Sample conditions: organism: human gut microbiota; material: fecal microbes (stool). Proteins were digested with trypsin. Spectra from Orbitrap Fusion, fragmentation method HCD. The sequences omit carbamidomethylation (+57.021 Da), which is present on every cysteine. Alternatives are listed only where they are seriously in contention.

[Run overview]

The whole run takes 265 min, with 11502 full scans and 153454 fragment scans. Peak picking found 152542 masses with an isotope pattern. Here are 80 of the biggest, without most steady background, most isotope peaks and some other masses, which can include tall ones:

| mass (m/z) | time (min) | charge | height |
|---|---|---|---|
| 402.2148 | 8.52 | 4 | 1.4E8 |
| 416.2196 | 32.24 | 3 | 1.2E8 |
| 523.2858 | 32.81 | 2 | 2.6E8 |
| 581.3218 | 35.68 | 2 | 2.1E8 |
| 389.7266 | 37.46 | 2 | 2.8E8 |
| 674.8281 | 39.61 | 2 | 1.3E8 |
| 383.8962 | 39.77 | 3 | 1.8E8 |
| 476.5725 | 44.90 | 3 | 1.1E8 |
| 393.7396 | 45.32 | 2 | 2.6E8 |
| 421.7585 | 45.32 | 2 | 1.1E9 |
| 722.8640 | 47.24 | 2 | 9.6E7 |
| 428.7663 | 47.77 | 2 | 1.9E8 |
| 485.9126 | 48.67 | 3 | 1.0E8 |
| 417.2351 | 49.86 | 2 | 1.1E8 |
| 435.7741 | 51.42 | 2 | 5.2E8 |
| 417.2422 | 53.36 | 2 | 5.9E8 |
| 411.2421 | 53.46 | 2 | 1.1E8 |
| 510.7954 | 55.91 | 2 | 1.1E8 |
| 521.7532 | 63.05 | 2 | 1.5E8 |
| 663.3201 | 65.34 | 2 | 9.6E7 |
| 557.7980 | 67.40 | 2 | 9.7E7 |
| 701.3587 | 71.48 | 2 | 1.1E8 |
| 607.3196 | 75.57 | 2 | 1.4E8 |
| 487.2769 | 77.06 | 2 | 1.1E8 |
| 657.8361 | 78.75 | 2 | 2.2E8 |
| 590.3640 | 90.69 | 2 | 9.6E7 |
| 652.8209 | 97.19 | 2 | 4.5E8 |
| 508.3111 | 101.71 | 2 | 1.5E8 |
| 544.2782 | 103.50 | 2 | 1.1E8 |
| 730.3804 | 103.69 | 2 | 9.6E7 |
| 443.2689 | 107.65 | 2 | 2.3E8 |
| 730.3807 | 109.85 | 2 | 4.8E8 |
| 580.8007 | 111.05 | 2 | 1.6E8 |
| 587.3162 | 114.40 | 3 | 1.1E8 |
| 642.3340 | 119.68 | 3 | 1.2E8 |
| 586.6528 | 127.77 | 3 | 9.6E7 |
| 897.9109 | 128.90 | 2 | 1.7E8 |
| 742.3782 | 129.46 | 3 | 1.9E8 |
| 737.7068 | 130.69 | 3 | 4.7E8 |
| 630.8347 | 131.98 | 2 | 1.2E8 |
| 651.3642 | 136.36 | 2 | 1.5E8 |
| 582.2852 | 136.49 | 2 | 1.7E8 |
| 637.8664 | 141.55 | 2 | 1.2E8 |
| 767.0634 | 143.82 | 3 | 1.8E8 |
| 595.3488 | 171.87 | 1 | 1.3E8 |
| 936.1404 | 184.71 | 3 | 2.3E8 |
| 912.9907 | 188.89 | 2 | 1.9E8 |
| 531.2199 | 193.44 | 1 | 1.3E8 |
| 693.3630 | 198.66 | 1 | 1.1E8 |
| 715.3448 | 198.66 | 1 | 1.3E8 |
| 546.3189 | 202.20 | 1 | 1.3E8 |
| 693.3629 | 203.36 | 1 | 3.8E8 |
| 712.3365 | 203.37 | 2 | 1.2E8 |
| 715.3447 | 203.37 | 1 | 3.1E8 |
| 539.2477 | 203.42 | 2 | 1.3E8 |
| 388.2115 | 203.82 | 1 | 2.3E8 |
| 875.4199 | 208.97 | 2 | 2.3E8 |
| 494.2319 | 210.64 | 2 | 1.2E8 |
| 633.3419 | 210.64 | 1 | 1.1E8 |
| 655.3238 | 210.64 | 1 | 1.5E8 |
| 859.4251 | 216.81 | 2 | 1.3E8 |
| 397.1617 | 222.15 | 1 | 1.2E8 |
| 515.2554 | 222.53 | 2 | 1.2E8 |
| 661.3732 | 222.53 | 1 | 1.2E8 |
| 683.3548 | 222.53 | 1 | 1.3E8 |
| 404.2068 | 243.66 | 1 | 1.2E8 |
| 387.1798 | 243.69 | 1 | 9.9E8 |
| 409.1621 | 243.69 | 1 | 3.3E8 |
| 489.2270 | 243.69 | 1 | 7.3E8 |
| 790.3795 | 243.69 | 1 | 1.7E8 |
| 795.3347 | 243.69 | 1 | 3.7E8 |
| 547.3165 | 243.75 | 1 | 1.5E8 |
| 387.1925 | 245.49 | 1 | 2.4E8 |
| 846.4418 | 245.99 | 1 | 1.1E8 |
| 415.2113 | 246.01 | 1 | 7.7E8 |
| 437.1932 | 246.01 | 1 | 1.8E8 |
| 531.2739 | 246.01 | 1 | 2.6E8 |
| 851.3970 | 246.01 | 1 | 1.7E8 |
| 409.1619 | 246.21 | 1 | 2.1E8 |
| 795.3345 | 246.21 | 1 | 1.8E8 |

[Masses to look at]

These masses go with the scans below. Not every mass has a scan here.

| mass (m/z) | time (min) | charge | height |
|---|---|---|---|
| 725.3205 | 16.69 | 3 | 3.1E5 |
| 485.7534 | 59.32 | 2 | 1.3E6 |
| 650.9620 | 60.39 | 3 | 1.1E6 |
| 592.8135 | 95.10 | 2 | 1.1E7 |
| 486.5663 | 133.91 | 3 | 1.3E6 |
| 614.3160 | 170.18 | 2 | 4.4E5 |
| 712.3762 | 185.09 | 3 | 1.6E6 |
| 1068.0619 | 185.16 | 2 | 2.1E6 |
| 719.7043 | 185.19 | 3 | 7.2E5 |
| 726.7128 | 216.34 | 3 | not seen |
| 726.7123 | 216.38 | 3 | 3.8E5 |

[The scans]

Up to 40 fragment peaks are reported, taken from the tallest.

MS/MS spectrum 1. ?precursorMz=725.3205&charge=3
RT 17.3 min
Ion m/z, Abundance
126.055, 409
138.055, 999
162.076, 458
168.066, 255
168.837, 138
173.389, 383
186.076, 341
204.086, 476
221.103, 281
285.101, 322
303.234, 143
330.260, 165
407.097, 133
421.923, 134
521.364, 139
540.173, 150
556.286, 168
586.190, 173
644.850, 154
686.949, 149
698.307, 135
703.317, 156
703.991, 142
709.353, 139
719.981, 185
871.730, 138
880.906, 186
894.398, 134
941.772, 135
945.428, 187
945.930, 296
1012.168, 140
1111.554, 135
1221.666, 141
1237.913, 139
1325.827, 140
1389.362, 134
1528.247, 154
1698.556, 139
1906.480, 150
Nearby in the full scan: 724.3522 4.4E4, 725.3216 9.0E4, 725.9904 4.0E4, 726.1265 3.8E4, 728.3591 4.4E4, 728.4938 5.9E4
Assignment: M(+15.99)HEGDEGPGHHHKPGLGE(-18.01)GTP (confidence 25%); else M(+15.99)HEGDEGPGHHHKPGLGEGT(-18.01)P (confidence 10%)
The peaks do not settle the modification site.
Ion assignments under the best match: 221.103 (b2-CH4SO) | 285.101 (b2) | 556.286 (y11(2+)) | 586.190 (b5) | 703.991 (parent-CH4SO(3+)) | 709.353 (y8) | 880.906 (y18(2+)) | 945.428 (y19(2+)) | 945.930 (y19(2+) M+1) | 1111.554 (y11)

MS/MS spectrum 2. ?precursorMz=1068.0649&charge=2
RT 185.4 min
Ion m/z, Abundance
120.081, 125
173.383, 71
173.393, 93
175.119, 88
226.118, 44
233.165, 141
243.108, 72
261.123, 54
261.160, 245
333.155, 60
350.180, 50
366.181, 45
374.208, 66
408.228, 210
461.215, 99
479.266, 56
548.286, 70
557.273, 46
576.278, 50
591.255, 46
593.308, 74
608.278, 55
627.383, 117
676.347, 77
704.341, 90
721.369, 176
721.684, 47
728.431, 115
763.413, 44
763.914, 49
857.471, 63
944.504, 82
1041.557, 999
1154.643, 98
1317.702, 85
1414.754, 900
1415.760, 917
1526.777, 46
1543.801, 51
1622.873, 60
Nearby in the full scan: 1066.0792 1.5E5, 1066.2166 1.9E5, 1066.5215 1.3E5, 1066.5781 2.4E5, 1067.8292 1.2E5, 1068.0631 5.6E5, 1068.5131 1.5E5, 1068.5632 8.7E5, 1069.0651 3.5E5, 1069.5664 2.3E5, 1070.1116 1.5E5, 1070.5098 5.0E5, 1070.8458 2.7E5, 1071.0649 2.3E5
Assignment: IFFANQPYLPSETPELLR (confidence 99%)
Ion assignments: 120.081 (imm. F) | 175.119 (y1) | 226.118 (QP internal) | 233.165 (a2) | 243.108 (NQ internal) | 261.123 (PY internal) | 261.160 (b2) | 333.155 (FAN internal) | 366.181 (FFA internal) | 374.208 (PYL internal) | 408.228 (b3) | 461.215 (FANQ internal) | 479.266 (b4) | 576.278 (b5-NH3) | 593.308 (b5) | 627.383 (y5) | 704.341 (b6-NH3) | 721.369 (b6) | 728.431 (y6) | 857.471 (y7) | 944.504 (y8) | 1041.557 (y9) | 1154.643 (y10) | 1317.702 (y11) | 1414.754 (y12) | 1415.760 (y12 M+1)

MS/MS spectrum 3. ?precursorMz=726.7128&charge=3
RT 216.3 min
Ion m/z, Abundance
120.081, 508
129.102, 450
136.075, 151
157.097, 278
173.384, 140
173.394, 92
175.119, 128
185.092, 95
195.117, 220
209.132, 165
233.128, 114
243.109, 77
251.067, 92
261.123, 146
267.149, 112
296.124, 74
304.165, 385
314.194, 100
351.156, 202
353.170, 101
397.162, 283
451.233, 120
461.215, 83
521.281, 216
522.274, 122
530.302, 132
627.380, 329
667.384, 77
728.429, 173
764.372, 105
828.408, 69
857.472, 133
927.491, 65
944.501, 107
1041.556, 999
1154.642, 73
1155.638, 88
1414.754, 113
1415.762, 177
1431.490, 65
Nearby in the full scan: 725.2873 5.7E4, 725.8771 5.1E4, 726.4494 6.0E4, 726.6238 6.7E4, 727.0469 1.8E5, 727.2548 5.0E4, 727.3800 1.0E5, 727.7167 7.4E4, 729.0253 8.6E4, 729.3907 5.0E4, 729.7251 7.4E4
Against scan 2, this peptide measures about 43.00 Da heavier. The peaks in common include scan 2's y1, y5, y6, y7, y8, y9, y10 and y12. Shifted by that mass: scan 2's b2 to 304.165, b3 to 451.233, b4 to 522.274, b6 to 764.372.
Assignment: (+43.01)-IFFANQPYLPSETPELLR (confidence 90%)
Ion assignments: 120.081 (imm. F) | 129.102 (a1) | 136.075 (imm. Y) | 157.097 (b1) | 175.119 (y1) | 185.092 (PS internal) | 233.128 (PY-CO internal) | 243.109 (NQ internal) | 261.123 (PY internal) | 304.165 (b2) | 314.194 (y5(2+)) | 451.233 (b3) | 461.215 (FANQ internal) | 521.281 (y9(2+)) | 522.274 (b4) | 627.380 (y5) | 728.429 (y6) | 764.372 (b6) | 857.472 (y7) | 944.501 (y8) | 1041.556 (y9) | 1154.642 (y10) | 1155.638 (y10 M+1) | 1414.754 (y12) | 1415.762 (y12 M+1)

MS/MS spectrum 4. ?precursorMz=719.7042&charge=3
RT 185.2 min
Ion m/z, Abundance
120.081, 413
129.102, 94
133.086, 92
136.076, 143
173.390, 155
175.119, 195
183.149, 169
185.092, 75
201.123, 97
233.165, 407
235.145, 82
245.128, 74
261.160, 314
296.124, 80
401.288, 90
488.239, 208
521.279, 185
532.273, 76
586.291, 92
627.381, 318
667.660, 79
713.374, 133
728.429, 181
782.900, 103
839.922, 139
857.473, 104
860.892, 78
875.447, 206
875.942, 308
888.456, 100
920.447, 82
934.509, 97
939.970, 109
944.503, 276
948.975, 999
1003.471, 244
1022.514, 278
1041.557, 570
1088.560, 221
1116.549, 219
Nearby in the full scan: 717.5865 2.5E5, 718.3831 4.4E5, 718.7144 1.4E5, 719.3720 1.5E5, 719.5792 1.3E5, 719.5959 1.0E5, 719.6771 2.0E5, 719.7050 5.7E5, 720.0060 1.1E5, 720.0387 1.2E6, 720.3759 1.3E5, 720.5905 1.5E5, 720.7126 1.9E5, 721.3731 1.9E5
Assignment: not identified

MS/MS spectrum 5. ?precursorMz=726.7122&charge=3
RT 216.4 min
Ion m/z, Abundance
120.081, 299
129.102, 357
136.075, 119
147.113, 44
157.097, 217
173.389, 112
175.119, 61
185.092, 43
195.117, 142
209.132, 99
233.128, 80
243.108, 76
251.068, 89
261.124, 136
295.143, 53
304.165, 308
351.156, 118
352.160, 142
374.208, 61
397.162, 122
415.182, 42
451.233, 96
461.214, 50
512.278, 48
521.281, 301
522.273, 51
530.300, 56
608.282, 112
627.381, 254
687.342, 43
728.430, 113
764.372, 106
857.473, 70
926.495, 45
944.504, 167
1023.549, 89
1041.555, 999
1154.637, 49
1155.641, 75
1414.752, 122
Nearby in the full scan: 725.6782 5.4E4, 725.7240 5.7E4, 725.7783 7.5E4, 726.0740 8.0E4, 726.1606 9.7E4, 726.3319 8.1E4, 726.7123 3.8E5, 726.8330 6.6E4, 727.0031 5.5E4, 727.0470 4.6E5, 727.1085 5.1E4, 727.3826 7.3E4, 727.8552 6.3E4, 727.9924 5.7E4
Same precursor as scan 3 and at about the same time. Shared peaks include that scan's y5, y6, y7, y8, y9, y9(2+), y10 and y12.
Assignment: (+43.01)-IFFANQPYLPSETPELLR (confidence 90%)
Ion assignments: 120.081 (imm. F) | 129.102 (a1) | 136.075 (imm. Y) | 157.097 (b1) | 175.119 (y1) | 185.092 (PS internal) | 233.128 (PY-CO internal) | 243.108 (NQ internal) | 261.124 (PY internal) | 295.143 (FF internal) | 304.165 (b2) | 374.208 (PYL internal) | 415.182 (PSET internal) | 451.233 (b3) | 461.214 (FANQ internal) | 512.278 (y9-H2O(2+)) | 521.281 (y9(2+)) | 522.273 (b4) | 627.381 (y5) | 728.430 (y6) | 764.372 (b6) | 857.473 (y7) | 926.495 (y8-H2O) | 944.504 (y8) | 1023.549 (y9-H2O) | 1041.555 (y9) | 1154.637 (y10) | 1414.752 (y12)

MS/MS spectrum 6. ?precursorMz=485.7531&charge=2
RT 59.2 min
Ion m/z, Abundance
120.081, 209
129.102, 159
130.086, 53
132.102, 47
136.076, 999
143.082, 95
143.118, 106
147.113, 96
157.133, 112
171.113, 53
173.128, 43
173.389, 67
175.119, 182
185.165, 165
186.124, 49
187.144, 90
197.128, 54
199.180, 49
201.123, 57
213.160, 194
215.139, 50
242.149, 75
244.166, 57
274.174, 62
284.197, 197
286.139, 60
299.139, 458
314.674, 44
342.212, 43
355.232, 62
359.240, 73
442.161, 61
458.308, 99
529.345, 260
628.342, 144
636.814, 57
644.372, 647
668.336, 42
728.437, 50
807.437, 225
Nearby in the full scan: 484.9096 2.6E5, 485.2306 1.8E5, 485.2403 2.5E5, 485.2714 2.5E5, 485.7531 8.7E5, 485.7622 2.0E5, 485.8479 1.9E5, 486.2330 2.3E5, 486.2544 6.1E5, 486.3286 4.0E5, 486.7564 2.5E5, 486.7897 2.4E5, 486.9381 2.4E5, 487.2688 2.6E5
Assignment: YYDAVLAR (confidence 99%)
Ion assignments: 136.076 (imm. Y) | 143.118 (AV-CO internal) | 171.113 (AV internal) | 175.119 (y1) | 185.165 (VL-CO internal) | 213.160 (VL internal) | 284.197 (AVL internal) | 286.139 (DAV internal) | 299.139 (a2) | 342.212 (y3-NH3) | 355.232 (AVLA internal) | 359.240 (y3) | 442.161 (b3) | 458.308 (y4) | 529.345 (y5) | 644.372 (y6) | 807.437 (y7)

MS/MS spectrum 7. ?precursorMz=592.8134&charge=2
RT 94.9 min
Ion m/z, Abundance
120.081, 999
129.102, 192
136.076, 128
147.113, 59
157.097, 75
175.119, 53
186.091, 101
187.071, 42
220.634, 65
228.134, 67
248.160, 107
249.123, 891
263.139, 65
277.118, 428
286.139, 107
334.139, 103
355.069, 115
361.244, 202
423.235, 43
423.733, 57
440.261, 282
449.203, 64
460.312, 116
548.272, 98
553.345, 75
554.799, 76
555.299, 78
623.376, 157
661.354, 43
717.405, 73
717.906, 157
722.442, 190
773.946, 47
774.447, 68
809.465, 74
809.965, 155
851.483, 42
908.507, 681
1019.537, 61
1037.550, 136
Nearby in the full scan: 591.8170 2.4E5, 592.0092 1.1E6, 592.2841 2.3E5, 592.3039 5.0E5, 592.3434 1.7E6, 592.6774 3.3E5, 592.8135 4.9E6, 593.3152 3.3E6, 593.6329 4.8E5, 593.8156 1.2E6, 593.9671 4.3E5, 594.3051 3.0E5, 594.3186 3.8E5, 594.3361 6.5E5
Assignment: FEGEVYVLTK (confidence 99%)
Ion assignments: 120.081 (imm. F) | 129.102 (y1-H2O) | 136.076 (imm. Y) | 147.113 (y1) | 187.071 (EG internal) | 248.160 (y2) | 249.123 (a2) | 263.139 (VY internal) | 277.118 (b2) | 286.139 (GEV internal) | 334.139 (b3) | 361.244 (y3) | 449.203 (GEVY internal) | 460.312 (y4) | 623.376 (y5) | 722.442 (y6) | 851.483 (y7) | 908.507 (y8) | 1019.537 (y9-H2O) | 1037.550 (y9)

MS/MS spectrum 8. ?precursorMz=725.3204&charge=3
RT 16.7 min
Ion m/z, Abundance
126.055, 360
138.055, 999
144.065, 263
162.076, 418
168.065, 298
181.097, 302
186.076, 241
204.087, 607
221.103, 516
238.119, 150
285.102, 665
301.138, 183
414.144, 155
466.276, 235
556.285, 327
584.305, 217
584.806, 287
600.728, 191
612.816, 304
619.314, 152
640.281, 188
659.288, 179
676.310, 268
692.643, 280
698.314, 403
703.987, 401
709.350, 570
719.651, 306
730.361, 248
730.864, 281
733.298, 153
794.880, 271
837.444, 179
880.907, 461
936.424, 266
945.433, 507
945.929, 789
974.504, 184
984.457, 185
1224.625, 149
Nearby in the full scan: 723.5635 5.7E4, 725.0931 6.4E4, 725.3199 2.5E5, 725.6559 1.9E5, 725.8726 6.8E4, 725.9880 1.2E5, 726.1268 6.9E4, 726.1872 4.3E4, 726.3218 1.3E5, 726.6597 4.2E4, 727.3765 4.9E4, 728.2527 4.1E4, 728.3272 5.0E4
Assignment: M(+15.99)HEGDEGPGHHHKPGLGEGT(-18.01)P (confidence 30%); else M(+15.99)HEGDEGPGHHHKPGLGE(-18.01)GTP (confidence 5%)
The peaks do not settle the modification site.
Ion assignments under the best match: 181.097 (y2-H2O) | 221.103 (b2-CH4SO) | 238.119 (y3-H2O) | 285.102 (b2) | 414.144 (b3) | 556.285 (y11(2+)) | 600.728 (b11(2+)) | 676.310 (y20(3+)) | 703.987 (parent-CH4SO(3+)) | 709.350 (y8) | 730.361 (y15(2+)) | 730.864 (y15(2+) M+1) | 733.298 (b13(2+)) | 794.880 (y16(2+)) | 837.444 (y9) | 880.907 (y18(2+)) | 936.424 (y19-H2O(2+)) | 945.433 (y19(2+)) | 945.929 (y19(2+) M+1) | 974.504 (y10)

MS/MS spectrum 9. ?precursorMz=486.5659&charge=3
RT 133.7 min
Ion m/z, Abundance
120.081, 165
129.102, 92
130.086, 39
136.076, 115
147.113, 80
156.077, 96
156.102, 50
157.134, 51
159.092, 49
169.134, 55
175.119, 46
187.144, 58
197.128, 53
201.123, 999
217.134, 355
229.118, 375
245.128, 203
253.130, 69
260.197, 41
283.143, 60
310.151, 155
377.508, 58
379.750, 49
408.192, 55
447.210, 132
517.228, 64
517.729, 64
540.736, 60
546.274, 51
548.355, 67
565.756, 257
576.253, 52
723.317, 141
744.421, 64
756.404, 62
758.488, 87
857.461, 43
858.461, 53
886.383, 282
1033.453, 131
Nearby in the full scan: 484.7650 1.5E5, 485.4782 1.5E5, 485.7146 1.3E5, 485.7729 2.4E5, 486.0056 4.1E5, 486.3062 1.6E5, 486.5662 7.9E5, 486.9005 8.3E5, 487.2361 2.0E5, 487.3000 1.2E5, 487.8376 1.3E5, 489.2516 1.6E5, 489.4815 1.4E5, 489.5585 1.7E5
Assignment: DIVPFYFEHGPH (confidence 99%)
Ion assignments: 120.081 (imm. F) | 136.076 (imm. Y) | 156.077 (y1) | 169.134 (VP-CO internal) | 197.128 (VP internal) | 201.123 (a2) | 217.134 (PF-CO internal) | 229.118 (b2) | 245.128 (PF internal) | 253.130 (y2) | 310.151 (y3) | 377.508 (y9(3+)) | 408.192 (PFY internal) | 447.210 (y4) | 517.228 (y8(2+)) | 517.729 (y8(2+) M+1) | 565.756 (y9(2+)) | 576.253 (y5) | 723.317 (y6) | 886.383 (y7) | 1033.453 (y8)

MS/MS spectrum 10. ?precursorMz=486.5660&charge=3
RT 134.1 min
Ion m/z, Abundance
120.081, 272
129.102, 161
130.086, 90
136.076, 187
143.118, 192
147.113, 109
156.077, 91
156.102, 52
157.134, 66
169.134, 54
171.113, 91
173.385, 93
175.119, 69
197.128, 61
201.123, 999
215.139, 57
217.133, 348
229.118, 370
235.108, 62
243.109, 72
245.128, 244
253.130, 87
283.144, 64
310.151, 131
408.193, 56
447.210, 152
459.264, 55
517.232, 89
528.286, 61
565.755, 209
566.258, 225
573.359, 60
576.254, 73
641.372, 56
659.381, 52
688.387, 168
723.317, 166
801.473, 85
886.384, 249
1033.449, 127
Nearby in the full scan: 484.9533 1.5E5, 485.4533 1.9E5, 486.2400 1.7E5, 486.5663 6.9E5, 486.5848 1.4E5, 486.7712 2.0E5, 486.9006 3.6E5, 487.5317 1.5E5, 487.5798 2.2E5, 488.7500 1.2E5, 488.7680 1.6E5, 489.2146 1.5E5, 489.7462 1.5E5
The same precursor as scan 9 and at about the same time. The peaks in common include scan 9's y3, y4, y5, y6, y7, y8, y8(2+) and y9(2+).
Assignment: DIVPFYFEHGPH (confidence 99%)
Ion assignments: 120.081 (imm. F) | 136.076 (imm. Y) | 156.077 (y1) | 169.134 (VP-CO internal) | 197.128 (VP internal) | 201.123 (a2) | 217.133 (PF-CO internal) | 229.118 (b2) | 245.128 (PF internal) | 253.130 (y2) | 310.151 (y3) | 408.193 (PFY internal) | 447.210 (y4) | 517.232 (y8(2+)) | 565.755 (y9(2+)) | 566.258 (y9(2+) M+1) | 576.254 (y5) | 723.317 (y6) | 886.384 (y7) | 1033.449 (y8)

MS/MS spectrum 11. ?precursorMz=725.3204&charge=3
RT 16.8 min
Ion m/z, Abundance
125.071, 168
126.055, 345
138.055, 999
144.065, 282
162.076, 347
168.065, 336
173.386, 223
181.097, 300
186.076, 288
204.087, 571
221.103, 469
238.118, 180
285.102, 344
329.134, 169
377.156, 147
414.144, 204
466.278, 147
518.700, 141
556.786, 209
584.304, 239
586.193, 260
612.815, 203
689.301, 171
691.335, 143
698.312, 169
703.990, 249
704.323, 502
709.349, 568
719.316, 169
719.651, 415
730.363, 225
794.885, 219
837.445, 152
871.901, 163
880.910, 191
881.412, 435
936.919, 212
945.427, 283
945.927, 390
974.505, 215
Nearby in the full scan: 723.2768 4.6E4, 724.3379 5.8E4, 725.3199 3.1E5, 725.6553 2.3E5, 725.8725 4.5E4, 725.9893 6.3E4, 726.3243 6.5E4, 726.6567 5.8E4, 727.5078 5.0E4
Assignment: M(+15.99)HEGDEGPGHHHKPGLGEGT(-18.01)P (confidence 30%); else M(+15.99)HEGDEGPGHHHKPGLGE(-18.01)GTP (confidence 10%)
The peaks do not settle the modification site.
Ion assignments under the best match: 181.097 (y2-H2O) | 221.103 (b2-CH4SO) | 238.118 (y3-H2O) | 285.102 (b2) | 414.144 (b3) | 586.193 (b5) | 691.335 (y8-H2O) | 703.990 (parent-CH4SO(3+)) | 704.323 (parent-CH4SO(3+) M+1) | 709.349 (y8) | 719.316 (parent-H2O(3+)) | 719.651 (parent-NH3(3+)) | 730.363 (y15(2+)) | 794.885 (y16(2+)) | 837.445 (y9) | 871.901 (y18-H2O(2+)) | 880.910 (y18(2+)) | 936.919 (y19-NH3(2+)) | 945.427 (y19(2+)) | 945.927 (y19(2+) M+1) | 974.505 (y10)

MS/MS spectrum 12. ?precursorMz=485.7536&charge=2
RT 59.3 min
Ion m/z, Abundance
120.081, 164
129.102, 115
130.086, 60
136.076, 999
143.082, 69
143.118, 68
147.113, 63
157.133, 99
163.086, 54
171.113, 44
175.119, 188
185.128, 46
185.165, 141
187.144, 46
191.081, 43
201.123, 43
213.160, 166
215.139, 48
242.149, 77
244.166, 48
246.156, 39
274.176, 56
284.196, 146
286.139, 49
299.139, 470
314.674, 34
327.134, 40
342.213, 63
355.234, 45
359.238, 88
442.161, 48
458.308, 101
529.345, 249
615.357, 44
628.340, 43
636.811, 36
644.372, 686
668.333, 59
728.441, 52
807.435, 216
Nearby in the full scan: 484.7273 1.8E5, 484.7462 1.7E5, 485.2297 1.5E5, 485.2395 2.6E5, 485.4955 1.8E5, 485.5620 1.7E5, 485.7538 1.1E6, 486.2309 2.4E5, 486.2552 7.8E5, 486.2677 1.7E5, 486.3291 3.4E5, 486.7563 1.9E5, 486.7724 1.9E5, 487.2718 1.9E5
The same precursor as scan 6 and at about the same time. Recurring here: scan 6's b3, y1, y3, y4, y5, y6 and y7.
Assignment: YYDAVLAR (confidence 99%)
Ion assignments: 136.076 (imm. Y) | 143.118 (AV-CO internal) | 157.133 (LA-CO internal) | 171.113 (AV internal) | 175.119 (y1) | 185.128 (LA internal) | 185.165 (VL-CO internal) | 213.160 (VL internal) | 246.156 (y2) | 284.196 (AVL internal) | 286.139 (DAV internal) | 299.139 (a2) | 327.134 (b2) | 342.213 (y3-NH3) | 355.234 (AVLA internal) | 359.238 (y3) | 442.161 (b3) | 458.308 (y4) | 529.345 (y5) | 644.372 (y6) | 807.435 (y7)

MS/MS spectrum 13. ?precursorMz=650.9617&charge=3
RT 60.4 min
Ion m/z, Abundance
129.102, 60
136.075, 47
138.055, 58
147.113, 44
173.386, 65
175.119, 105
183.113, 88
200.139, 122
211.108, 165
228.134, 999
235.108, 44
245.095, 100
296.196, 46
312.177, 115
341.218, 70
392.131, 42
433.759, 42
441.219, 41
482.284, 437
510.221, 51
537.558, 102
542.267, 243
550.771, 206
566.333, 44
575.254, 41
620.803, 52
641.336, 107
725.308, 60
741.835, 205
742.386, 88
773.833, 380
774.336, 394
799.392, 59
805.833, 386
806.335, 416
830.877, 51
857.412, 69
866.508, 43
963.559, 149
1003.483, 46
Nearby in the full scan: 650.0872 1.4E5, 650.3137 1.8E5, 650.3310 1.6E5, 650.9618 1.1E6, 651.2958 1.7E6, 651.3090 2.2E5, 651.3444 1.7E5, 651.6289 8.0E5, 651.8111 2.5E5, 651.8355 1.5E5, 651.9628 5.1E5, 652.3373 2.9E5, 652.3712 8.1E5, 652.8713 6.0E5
Assignment: LNIPMM(+31.99)SAGM(+15.99)DTVTEHR (confidence 35%); else LNIPM(+31.99)MSAGM(+15.99)DTVTEHR (confidence 30%); else LNIPM(+31.99)M(+15.99)SAGMDTVTEHR (confidence 20%)
The peaks do not settle the modification site.
Ion assignments under the best match: 175.119 (y1) | 200.139 (a2) | 211.108 (b2-NH3) | 228.134 (b2) | 312.177 (y2) | 341.218 (b3) | 392.131 (PMM(+31.99) internal) | 441.219 (y3) | 537.558 (y14(3+)) | 542.267 (y4) | 575.254 (y15(3+)) | 641.336 (y5) | 742.386 (y6) | 773.833 (y14-CH4SO(2+)) | 774.336 (y14-CH4SO(2+) M+1) | 805.833 (y14(2+)) | 806.335 (y14(2+) M+1) | 857.412 (y7)

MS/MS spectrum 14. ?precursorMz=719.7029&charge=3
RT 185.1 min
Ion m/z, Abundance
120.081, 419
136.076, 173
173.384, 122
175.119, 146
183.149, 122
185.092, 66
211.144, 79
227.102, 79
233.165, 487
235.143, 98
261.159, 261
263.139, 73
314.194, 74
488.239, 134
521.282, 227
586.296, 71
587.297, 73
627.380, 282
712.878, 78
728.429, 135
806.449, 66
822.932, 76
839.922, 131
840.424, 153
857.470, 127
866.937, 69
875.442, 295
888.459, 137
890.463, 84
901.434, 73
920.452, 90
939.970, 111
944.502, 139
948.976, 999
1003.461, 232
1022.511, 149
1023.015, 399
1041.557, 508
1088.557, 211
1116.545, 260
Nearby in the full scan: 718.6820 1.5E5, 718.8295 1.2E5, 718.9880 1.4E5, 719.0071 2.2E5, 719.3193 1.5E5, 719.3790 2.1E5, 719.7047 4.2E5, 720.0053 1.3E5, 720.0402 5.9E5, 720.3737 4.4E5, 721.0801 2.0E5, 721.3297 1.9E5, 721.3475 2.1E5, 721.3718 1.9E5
Assignment: unassigned

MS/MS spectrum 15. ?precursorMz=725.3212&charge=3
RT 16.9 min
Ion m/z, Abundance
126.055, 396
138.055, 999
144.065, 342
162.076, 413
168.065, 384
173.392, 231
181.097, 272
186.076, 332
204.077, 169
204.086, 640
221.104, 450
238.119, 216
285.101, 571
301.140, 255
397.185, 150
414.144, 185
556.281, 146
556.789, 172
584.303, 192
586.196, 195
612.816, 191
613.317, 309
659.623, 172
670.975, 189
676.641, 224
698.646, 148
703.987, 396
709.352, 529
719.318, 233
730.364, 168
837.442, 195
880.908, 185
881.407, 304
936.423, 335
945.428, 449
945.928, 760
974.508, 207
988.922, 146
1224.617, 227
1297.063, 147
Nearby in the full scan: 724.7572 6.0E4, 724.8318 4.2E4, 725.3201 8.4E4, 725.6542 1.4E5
Assignment: M(+15.99)HEGDEGPGHHHKPGLGEGT(-18.01)P (confidence 30%); else M(+15.99)HEGDEGPGHHHKPGLGE(-18.01)GTP (confidence 5%)
The peaks do not settle the modification site.
Ion assignments under the best match: 181.097 (y2-H2O) | 221.104 (b2-CH4SO) | 238.119 (y3-H2O) | 285.101 (b2) | 414.144 (b3) | 556.281 (y11(2+)) | 586.196 (b5) | 703.987 (parent-CH4SO(3+)) | 709.352 (y8) | 719.318 (parent-H2O(3+)) | 730.364 (y15(2+)) | 837.442 (y9) | 880.908 (y18(2+)) | 881.407 (y18(2+) M+1) | 936.423 (y19-H2O(2+)) | 945.428 (y19(2+)) | 945.928 (y19(2+) M+1) | 974.508 (y10)

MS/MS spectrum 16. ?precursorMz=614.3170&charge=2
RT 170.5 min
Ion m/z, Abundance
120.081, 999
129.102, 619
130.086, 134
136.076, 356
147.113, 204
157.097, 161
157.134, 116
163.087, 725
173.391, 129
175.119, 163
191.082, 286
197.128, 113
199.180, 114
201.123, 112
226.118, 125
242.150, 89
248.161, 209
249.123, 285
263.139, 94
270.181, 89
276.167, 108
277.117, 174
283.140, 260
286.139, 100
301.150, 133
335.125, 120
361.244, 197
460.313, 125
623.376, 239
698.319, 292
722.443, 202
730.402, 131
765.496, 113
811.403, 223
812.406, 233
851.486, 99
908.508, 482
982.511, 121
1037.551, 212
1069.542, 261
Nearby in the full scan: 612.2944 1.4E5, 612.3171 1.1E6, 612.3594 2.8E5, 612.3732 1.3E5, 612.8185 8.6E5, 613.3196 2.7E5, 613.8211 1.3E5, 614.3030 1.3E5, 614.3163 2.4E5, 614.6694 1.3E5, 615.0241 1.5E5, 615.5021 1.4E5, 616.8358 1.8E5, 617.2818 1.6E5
Against scan 7, this peptide measures about 43.01 Da heavier. Recurring here: scan 7's y2, y3, y4, y5, y6, y7, y8 and y9.
Assignment: (+43.01)-FEGEVYVLTK (confidence 90%)
Ion assignments: 120.081 (imm. F) | 129.102 (y1-H2O) | 130.086 (y1-NH3) | 136.076 (imm. Y) | 147.113 (y1) | 163.087 (a1) | 191.082 (b1) | 248.161 (y2) | 263.139 (VY internal) | 286.139 (GEV internal) | 361.244 (y3) | 460.313 (y4) | 623.376 (y5) | 722.443 (y6) | 851.486 (y7) | 908.508 (y8) | 1037.551 (y9)

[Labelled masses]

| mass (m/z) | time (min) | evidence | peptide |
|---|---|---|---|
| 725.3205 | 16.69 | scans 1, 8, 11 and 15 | M(+15.99)HEGDEGPGHHHKPGLGEGT(-18.01)P (only a guess) |
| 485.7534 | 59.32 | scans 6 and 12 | YYDAVLAR |
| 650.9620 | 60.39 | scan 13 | LNIPMM(+31.99)SAGM(+15.99)DTVTEHR (site uncertain) |
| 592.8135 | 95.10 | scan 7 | FEGEVYVLTK |
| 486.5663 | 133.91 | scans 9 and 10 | DIVPFYFEHGPH |
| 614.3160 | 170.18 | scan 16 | (+43.01)-FEGEVYVLTK |
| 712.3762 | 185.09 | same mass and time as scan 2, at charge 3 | IFFANQPYLPSETPELLR |
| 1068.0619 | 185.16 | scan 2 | IFFANQPYLPSETPELLR |
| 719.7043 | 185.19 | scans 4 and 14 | unassigned |
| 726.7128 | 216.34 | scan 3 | (+43.01)-IFFANQPYLPSETPELLR |
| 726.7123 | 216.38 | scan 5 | (+43.01)-IFFANQPYLPSETPELLR |